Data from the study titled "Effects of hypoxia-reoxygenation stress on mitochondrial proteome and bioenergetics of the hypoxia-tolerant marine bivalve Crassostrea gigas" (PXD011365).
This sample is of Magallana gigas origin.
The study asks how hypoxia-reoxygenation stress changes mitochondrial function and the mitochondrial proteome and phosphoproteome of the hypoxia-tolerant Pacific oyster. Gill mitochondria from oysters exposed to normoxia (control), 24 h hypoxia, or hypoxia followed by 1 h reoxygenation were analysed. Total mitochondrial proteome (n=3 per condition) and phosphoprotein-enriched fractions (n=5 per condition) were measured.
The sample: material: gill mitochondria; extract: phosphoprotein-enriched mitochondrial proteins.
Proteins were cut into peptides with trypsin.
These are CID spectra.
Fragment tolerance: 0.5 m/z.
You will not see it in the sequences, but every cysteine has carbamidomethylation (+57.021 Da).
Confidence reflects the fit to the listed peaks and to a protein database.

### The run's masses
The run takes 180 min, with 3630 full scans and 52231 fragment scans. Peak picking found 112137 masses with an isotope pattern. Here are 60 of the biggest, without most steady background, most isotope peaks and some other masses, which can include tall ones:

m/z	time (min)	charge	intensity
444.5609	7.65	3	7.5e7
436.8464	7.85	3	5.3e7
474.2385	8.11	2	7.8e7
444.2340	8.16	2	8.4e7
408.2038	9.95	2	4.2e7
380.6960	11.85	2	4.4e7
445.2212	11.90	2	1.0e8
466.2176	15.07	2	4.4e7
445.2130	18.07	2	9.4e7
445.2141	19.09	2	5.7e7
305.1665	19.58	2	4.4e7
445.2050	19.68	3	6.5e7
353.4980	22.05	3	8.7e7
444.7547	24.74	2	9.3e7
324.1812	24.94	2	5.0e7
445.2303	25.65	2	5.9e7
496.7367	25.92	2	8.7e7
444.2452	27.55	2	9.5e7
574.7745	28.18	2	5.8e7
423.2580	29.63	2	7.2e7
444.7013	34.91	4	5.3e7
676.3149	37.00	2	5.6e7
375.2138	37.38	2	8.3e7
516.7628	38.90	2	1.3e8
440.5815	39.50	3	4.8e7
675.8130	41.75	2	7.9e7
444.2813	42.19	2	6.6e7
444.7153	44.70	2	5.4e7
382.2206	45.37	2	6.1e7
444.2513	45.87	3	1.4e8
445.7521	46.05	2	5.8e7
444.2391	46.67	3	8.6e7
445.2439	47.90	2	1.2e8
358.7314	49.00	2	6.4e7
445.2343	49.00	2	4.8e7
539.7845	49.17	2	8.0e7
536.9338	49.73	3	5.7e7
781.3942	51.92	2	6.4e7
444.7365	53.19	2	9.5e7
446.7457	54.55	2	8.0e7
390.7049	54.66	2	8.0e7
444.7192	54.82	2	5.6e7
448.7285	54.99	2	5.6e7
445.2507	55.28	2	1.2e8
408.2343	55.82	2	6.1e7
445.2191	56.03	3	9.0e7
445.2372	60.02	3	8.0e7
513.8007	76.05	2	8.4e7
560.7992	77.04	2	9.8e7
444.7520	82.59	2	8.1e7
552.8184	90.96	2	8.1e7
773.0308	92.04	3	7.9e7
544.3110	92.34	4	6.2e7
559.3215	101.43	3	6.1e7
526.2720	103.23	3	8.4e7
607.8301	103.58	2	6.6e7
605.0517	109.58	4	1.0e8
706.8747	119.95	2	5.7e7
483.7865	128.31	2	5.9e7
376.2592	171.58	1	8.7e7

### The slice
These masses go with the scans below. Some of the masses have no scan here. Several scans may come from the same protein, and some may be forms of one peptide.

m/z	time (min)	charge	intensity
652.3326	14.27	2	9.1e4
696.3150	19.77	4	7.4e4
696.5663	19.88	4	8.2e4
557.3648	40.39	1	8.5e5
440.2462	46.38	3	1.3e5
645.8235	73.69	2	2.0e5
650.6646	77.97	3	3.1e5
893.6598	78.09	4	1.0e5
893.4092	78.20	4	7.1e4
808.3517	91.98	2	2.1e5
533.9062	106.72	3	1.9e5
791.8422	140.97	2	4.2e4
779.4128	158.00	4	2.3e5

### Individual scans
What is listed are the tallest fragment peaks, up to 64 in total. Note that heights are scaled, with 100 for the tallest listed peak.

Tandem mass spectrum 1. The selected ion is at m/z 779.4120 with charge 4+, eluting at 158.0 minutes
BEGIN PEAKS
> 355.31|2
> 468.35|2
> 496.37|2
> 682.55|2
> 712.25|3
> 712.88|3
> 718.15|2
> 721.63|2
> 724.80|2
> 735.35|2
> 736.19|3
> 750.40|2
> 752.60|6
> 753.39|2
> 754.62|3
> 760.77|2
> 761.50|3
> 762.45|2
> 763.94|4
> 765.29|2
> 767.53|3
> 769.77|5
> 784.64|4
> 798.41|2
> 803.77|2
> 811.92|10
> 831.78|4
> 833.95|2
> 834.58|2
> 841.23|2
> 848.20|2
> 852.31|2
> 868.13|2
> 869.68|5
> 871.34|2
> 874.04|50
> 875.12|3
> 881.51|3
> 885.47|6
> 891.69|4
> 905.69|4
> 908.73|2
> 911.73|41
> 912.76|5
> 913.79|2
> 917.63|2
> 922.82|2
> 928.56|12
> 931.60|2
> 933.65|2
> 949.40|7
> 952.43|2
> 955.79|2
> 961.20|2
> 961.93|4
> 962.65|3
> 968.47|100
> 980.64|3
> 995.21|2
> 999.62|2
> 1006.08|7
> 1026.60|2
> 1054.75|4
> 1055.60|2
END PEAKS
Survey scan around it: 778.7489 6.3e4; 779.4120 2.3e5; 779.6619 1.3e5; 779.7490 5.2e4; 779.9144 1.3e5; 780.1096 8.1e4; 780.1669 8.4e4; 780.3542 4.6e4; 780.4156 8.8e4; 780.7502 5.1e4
Suggested sequence: VLGLLWNLAHSEDVPTEIMDQALTAHIK
How sure: near certain, 99%
Source protein: ubiquitinyl hydrolase 1 (A0A8W8IU25, Magallana gigas)
Assigned peaks:
- y14(2+), 784.64
- y22(3+), 811.92
- y15(2+), 833.95
- y8, 881.51
- y24(3+), 911.73
- y26(3+), 968.47
- b9, 980.64

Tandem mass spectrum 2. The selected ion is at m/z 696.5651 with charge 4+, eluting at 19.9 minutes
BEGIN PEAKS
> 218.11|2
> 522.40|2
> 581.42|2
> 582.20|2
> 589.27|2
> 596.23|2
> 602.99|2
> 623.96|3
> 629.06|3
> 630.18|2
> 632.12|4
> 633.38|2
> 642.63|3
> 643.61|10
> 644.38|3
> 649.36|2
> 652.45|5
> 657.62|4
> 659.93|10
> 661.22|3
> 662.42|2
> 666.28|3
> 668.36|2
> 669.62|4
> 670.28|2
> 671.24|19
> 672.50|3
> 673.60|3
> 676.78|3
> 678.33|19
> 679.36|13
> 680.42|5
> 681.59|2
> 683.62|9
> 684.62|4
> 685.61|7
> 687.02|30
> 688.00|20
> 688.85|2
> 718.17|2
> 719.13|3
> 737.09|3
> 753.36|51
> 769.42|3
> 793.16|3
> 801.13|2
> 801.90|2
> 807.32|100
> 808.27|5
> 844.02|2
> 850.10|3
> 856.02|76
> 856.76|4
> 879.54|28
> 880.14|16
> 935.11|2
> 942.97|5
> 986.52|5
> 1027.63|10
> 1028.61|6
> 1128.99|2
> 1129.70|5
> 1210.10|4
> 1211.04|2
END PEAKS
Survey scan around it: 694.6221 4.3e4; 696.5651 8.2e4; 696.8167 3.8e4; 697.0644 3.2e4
Suggested sequence: no confident match

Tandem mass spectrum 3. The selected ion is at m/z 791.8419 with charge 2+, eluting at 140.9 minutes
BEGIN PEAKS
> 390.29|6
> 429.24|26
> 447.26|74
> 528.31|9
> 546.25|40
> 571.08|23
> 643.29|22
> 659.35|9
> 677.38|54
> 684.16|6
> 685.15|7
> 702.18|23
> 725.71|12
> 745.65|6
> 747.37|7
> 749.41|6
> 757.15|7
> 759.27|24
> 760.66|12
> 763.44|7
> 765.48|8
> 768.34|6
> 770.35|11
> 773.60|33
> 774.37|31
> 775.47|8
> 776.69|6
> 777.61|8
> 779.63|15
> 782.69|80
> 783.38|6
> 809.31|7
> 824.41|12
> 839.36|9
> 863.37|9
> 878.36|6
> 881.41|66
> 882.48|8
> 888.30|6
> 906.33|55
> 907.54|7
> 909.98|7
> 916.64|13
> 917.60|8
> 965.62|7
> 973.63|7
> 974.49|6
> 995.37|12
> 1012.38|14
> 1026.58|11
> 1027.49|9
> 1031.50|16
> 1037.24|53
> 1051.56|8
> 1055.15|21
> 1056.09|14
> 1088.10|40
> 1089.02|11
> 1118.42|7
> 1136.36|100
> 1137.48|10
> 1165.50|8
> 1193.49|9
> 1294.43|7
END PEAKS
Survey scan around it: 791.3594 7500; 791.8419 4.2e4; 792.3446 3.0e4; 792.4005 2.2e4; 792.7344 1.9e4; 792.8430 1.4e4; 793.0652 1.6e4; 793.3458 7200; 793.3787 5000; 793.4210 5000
Suggested sequence: [Gln->pyro-Glu]-QWTGDMGFMVGTNR
How sure: near certain, 99%
Source protein: Mammalian ependymin-related protein 1 (A0A8W8LRI1, Magallana gigas)
Assigned peaks:
- y3, 390.29
- y4-H2O, 429.24
- y4, 447.26
- y5-H2O, 528.31
- y5, 546.25
- b5, 571.08
- y12(2+), 643.29
- y6-H2O, 659.35
- y6, 677.38
- b6-H2O, 684.16
- b6-NH3, 685.15
- b6, 702.18
- b7, 759.27
- precursor-H2O(2+), 782.69
- y7, 824.41
- y8-H2O, 863.37
- a8, 878.36
- y8, 881.41
- y8 iso1, 882.48
- b8-H2O, 888.30
- b8, 906.33
- y9-NH3, 995.37
- y9, 1012.38
- b9, 1037.24
- b10-H2O, 1118.42
- b10, 1136.36
- b10 iso1, 1137.48
- a11, 1165.50
- b11, 1193.49
- b12, 1294.43

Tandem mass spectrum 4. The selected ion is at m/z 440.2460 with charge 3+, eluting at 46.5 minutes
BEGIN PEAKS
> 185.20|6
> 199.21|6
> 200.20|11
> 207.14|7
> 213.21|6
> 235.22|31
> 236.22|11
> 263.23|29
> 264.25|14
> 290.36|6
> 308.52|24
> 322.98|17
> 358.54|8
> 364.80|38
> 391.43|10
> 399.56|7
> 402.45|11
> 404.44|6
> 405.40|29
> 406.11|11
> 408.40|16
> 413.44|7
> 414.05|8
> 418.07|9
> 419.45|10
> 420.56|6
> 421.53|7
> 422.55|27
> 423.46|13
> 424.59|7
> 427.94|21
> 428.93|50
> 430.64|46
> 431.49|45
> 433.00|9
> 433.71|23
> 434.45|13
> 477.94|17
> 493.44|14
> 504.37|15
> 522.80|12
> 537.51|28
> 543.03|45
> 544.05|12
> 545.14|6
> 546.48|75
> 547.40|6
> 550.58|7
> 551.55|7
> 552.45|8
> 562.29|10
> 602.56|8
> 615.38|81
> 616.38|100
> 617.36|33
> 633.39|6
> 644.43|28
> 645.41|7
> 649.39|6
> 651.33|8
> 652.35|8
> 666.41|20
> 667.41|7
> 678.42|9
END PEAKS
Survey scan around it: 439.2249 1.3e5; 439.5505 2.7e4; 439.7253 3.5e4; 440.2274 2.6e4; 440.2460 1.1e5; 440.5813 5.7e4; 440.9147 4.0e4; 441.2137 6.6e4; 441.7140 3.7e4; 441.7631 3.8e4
Suggested sequence: no reliable match

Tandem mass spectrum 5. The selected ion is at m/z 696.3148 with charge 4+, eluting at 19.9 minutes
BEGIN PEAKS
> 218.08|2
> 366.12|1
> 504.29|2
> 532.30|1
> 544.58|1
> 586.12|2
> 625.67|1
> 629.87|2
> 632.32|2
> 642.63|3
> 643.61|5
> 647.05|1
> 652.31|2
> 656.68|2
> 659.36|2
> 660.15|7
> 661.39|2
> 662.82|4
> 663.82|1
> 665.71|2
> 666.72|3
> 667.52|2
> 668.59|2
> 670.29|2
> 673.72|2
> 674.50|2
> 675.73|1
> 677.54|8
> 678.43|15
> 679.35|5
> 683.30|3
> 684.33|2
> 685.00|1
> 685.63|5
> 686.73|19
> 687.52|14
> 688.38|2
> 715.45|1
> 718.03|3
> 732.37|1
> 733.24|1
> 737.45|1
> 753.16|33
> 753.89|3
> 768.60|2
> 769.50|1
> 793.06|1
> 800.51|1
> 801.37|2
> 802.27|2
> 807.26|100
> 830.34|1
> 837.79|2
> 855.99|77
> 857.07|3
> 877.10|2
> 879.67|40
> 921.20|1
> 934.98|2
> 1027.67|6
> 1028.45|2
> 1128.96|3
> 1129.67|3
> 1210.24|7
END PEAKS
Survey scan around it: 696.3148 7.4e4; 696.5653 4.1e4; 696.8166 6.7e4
Suggested sequence: MTQGFNNSHDNTSREAAIGGEAMSTR
How sure: toss-up, 40%
Source protein: Zinc finger-containing ubiquitin peptidase 1 (A0A8W8J5W2, Magallana gigas), if the peptide is right
Assigned peaks:
- b19(3+), 678.43
- b13(2+), 718.03
- b23(3+), 807.26

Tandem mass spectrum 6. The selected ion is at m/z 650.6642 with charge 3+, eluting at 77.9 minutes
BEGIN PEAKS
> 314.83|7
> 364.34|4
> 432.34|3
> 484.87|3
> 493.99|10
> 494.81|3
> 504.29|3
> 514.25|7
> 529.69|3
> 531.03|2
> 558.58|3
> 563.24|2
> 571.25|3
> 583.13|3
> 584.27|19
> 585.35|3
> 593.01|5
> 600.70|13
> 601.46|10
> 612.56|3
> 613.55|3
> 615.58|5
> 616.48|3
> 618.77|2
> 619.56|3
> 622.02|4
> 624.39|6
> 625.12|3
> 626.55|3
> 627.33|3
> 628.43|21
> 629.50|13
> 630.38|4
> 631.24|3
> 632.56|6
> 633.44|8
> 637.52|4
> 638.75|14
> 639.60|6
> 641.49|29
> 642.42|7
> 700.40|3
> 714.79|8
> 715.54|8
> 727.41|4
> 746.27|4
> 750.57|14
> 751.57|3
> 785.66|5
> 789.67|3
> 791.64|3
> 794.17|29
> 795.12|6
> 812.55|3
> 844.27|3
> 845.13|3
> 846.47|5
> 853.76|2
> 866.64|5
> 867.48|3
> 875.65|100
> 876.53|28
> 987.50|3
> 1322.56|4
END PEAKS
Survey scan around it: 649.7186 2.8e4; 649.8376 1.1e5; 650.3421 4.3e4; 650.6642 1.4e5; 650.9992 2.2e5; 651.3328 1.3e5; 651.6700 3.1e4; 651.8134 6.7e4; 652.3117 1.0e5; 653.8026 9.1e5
Suggested sequence: AEYSADETDLKVPVASVR
How sure: near certain, 99%
Source protein: TNFR-Cys domain-containing protein (A0A8W8JW29, Magallana gigas)
Assigned peaks:
- y4, 432.34
- y9(2+), 484.87
- b5-H2O, 504.29
- y11(2+), 593.01
- y6, 628.43
- y7, 727.41
- y14(2+), 750.57
- y15(2+), 794.17
- y16(2+), 875.65
- b12, 1322.56

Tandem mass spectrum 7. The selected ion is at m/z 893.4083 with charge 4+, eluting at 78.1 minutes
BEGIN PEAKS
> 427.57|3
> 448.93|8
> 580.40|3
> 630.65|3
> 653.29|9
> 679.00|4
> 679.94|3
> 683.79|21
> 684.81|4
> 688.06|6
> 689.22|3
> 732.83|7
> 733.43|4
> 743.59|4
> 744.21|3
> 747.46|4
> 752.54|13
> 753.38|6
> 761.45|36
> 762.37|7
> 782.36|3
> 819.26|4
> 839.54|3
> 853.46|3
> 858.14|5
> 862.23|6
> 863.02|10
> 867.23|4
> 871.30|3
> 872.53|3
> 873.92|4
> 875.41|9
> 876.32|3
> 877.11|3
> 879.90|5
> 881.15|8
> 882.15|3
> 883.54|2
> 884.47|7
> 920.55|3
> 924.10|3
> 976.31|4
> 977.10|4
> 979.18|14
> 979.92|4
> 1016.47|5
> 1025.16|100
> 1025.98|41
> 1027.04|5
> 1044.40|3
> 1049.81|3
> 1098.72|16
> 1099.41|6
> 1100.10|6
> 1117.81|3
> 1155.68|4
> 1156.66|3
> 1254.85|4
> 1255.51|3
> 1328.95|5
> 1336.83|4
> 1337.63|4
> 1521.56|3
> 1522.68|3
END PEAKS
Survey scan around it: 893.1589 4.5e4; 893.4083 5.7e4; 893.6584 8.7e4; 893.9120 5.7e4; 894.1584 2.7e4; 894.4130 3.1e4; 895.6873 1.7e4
Suggested sequence: TTAEHNQVYDTNFPDISNGEEHSSPPIQGQTR at M+1
How sure: toss-up, 45%
Next best: TTAEHNQVYDTNFPDISN[Deamidated]GEEHSSPPIQGQTR - long shot, 25%
Either deamidation, or the instrument picked a heavier isotope.
Source protein: TNFR-Cys domain-containing protein (A0A8W8JW29, Magallana gigas), if the peptide is right
Assigned peaks under the best match:
- y8(2+), 448.93
- y19(3+), 683.79
- b13-H2O(2+), 752.54
- b13(2+), 761.45
- b7, 782.36
- b8, 881.15
- b8 iso1, 882.15
- y19(2+), 1025.16
- b9, 1044.40
- y20(2+), 1098.72
- y21(2+), 1155.68
- b24(2+), 1337.63
- b13, 1521.56

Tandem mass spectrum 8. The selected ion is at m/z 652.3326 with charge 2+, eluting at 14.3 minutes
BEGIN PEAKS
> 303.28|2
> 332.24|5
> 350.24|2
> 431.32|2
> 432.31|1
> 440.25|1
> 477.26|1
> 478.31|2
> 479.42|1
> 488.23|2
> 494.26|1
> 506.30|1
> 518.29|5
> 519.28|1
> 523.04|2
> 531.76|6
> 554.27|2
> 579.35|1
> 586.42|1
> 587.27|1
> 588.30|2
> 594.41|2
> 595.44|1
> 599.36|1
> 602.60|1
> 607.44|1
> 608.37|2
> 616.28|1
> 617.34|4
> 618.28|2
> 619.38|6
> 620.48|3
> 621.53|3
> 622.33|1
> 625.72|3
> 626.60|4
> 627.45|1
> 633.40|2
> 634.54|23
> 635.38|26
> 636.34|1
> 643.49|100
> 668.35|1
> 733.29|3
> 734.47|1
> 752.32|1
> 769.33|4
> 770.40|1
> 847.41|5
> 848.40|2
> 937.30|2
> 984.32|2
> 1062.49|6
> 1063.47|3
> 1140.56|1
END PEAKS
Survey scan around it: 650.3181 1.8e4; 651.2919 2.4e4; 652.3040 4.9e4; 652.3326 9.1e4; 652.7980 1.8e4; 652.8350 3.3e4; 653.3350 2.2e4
Suggested sequence: QLSQNNTSVNAK
How sure: near certain, 99%
Source protein: TNFR-Cys domain-containing protein (A0A8W8JW29, Magallana gigas)
Assigned peaks:
- y3, 332.24
- y5, 518.29
- y5 iso1, 519.28
- y10(2+), 531.76
- y6, 619.38
- precursor-H2O(2+), 643.49
- y7, 733.29
- y7 iso1, 734.47
- b7-NH3, 769.33
- b7-NH3 iso1, 770.40
- y8, 847.41
- y8 iso1, 848.40
- y10, 1062.49
- y10 iso1, 1063.47

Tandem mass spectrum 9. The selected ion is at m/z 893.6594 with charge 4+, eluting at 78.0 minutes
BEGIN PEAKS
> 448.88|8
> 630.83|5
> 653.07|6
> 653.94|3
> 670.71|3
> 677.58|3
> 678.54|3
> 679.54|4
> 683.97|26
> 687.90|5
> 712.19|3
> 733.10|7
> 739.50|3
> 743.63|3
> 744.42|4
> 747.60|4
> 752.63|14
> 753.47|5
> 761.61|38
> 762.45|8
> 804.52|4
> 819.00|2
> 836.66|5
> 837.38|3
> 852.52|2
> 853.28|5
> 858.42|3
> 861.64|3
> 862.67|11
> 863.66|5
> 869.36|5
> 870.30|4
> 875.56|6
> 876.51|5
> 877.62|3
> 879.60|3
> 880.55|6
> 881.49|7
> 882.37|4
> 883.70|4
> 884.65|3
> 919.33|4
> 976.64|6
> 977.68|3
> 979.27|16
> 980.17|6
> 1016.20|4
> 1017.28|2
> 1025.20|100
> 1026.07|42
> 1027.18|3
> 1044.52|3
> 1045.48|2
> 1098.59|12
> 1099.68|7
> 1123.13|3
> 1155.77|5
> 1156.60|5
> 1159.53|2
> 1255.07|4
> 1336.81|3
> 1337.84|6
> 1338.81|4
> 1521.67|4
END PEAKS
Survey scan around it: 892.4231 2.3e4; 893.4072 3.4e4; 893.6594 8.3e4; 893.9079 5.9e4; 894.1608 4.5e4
Suggested sequence: TTAEHNQVYDTNFPDISNGEEHSSPPIQGQTR at M+2
How sure: likely, 70%
Next best: TTAEHNQVYDTNFPDISN[Deamidated]GEEHSSPPIQGQTR at M+1 - long shot, 25%
Either deamidation, or the instrument picked a heavier isotope.
Source protein: TNFR-Cys domain-containing protein (A0A8W8JW29, Magallana gigas)
Assigned peaks under the best match:
- y19(3+), 683.97
- b13(2+), 761.61
- y16(2+), 862.67
- b8, 881.49
- b8 iso1, 882.37
- y18(2+), 976.64
- y19(2+), 1025.20
- b9, 1044.52
- b9 iso1, 1045.48
- y20(2+), 1098.59
- y21(2+), 1155.77
- b10, 1159.53
- b13, 1521.67

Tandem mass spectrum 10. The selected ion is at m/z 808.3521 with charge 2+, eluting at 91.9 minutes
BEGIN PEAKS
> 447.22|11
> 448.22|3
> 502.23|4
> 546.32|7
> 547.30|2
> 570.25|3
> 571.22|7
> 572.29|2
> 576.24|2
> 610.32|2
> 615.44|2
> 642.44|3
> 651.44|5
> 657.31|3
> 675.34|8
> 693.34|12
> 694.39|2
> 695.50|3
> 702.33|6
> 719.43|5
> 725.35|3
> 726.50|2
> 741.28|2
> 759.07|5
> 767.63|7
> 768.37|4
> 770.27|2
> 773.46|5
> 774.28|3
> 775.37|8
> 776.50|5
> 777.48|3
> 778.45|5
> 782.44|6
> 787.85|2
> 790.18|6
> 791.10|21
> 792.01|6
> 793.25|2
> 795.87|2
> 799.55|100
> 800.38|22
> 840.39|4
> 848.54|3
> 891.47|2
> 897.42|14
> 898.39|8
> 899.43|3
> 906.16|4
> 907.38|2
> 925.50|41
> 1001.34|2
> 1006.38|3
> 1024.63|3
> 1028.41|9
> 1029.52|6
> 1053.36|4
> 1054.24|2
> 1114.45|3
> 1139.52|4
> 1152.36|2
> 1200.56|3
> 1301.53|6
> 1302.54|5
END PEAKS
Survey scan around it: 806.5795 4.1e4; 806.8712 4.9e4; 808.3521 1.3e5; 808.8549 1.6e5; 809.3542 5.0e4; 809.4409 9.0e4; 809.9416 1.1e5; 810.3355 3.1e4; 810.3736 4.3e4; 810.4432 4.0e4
Suggested sequence: QWTGDMGFM[Oxidation]VGTNR
How sure: near certain, 99%
Source protein: Mammalian ependymin-related protein 1 (A0A8W8LRI1, Magallana gigas)
Assigned peaks:
- y4, 447.22
- y4 iso1, 448.22
- y5, 546.32
- y5 iso1, 547.30
- b5-H2O, 570.25
- b5-NH3, 571.22
- y6-H2O, 675.34
- y6, 693.34
- y6 iso1, 694.39
- b6-NH3, 702.33
- precursor-H2O(2+), 799.55
- y7, 840.39
- y8, 897.42
- y8 iso1, 898.39
- y9, 1028.41
- y9 iso1, 1029.52
- b9-NH3, 1053.36
- b9-NH3 iso1, 1054.24
- b10-NH3, 1152.36
- y11, 1200.56
- y12, 1301.53
- y12 iso1, 1302.54

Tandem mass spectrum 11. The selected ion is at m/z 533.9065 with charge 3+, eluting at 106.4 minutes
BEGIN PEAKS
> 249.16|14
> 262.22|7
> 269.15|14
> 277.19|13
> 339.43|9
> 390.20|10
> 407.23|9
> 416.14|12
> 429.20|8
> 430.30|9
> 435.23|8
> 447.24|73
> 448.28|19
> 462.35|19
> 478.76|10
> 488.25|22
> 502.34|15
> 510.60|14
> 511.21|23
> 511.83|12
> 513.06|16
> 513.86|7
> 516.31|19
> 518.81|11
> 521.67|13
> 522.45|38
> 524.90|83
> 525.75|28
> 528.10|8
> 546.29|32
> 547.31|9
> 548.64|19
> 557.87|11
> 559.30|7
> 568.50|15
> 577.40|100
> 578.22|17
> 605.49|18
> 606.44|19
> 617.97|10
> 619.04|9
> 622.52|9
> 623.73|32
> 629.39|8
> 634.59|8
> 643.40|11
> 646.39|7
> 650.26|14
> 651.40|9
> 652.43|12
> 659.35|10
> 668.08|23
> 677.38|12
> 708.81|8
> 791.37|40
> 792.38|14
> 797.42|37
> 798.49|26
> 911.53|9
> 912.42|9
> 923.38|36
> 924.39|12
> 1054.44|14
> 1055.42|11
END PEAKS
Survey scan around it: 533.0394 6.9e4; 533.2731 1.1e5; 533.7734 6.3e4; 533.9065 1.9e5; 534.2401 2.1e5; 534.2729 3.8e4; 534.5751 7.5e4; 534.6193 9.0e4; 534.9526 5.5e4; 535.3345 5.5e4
Relative to scan 10, this peptide measures about 15.99 Da lighter. The peaks in common include that scan's y4 and y5. Moved by the same mass: scan 10's y6 to 677.38.
Suggested sequence: QWTGDMGFMVGTNR
How sure: very likely, 90%
Source protein: Mammalian ependymin-related protein 1 (A0A8W8LRI1, Magallana gigas)
Assigned peaks:
- y3, 390.20
- b3, 416.14
- y4-H2O, 429.20
- y4, 447.24
- y4 iso1, 448.28
- b8(2+), 462.35
- b9-H2O(2+), 518.81
- y5, 546.29
- y5 iso1, 547.31
- b10(2+), 577.40
- y12(2+), 643.40
- y6-H2O, 659.35
- y6, 677.38
- b8, 923.38
- b8 iso1, 924.39
- b9, 1054.44
- b9 iso1, 1055.42

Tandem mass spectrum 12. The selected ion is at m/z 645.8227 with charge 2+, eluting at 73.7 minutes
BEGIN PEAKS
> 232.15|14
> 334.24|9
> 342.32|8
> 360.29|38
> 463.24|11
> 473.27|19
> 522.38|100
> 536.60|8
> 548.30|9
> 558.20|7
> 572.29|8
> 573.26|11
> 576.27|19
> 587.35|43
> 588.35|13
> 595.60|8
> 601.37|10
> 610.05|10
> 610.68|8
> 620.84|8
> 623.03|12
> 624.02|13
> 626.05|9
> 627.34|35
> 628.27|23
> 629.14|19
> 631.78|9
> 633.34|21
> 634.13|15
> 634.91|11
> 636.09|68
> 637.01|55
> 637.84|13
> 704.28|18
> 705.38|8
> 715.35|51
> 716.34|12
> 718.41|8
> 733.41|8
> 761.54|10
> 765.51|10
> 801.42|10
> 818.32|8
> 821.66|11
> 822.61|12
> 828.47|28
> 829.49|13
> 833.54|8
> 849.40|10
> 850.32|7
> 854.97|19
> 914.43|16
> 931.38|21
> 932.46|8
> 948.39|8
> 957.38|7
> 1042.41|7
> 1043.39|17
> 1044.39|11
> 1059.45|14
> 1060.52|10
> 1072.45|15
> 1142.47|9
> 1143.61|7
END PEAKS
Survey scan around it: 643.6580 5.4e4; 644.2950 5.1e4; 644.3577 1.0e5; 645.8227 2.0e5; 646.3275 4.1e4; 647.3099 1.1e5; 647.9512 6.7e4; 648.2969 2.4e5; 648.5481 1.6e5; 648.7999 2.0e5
Suggested sequence: FADELQNIQGR
How sure: near certain, 99%
Source protein: Cation efflux protein transmembrane domain-containing protein (A0A8W8KTM0, Magallana gigas)
Assigned peaks:
- y2, 232.15
- b3, 334.24
- y3-H2O, 342.32
- y3, 360.29
- b4, 463.24
- y4, 473.27
- a5, 548.30
- b5-H2O, 558.20
- y10(2+), 572.29
- b5, 576.27
- y5, 587.35
- y5 iso1, 588.35
- b6, 704.28
- b6 iso1, 705.38
- y6, 715.35
- y6 iso1, 716.34
- b7-NH3, 801.42
- b7, 818.32
- y7, 828.47
- y7 iso1, 829.49
- b8-NH3, 914.43
- b8, 931.38
- b8 iso1, 932.46
- y8, 957.38
- b9-NH3, 1042.41
- b9, 1059.45
- b9 iso1, 1060.52
- y9, 1072.45

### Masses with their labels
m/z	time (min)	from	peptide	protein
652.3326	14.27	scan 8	QLSQNNTSVNAK	TNFR-Cys domain-containing protein (A0A8W8JW29)
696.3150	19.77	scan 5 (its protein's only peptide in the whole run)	MTQGFNNSHDNTSREAAIGGEAMSTR (only a guess)	Zinc finger-containing ubiquitin peptidase 1 (A0A8W8J5W2), if the peptide is right (rests on one peptide)
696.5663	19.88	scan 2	not assigned	-
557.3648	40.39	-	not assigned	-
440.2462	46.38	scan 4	not assigned	-
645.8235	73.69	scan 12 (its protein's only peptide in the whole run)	FADELQNIQGR	Cation efflux protein transmembrane domain-containing protein (A0A8W8KTM0) (rests on one peptide)
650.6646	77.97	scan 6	AEYSADETDLKVPVASVR	TNFR-Cys domain-containing protein (A0A8W8JW29)
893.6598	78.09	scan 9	TTAEHNQVYDTNFPDISNGEEHSSPPIQGQTR at M+2 (uncertain)	TNFR-Cys domain-containing protein (A0A8W8JW29)
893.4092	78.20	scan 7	TTAEHNQVYDTNFPDISNGEEHSSPPIQGQTR at M+1 (only a guess)	TNFR-Cys domain-containing protein (A0A8W8JW29), if the peptide is right
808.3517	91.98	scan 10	QWTGDMGFM[Oxidation]VGTNR	Mammalian ependymin-related protein 1 (A0A8W8LRI1)
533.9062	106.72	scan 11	QWTGDMGFMVGTNR	Mammalian ependymin-related protein 1 (A0A8W8LRI1)
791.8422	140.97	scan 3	[Gln->pyro-Glu]-QWTGDMGFMVGTNR	Mammalian ependymin-related protein 1 (A0A8W8LRI1)
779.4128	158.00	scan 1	VLGLLWNLAHSEDVPTEIMDQALTAHIK	ubiquitinyl hydrolase 1 (A0A8W8IU25)

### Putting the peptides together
- Scans 6, 8 and 9: 3 peptides of TNFR-Cys domain-containing protein (A0A8W8JW29, Magallana gigas). These scans cover residues 352-369, 502-533 and 570-581 of its 869 residues. Scan 7 may belong here too.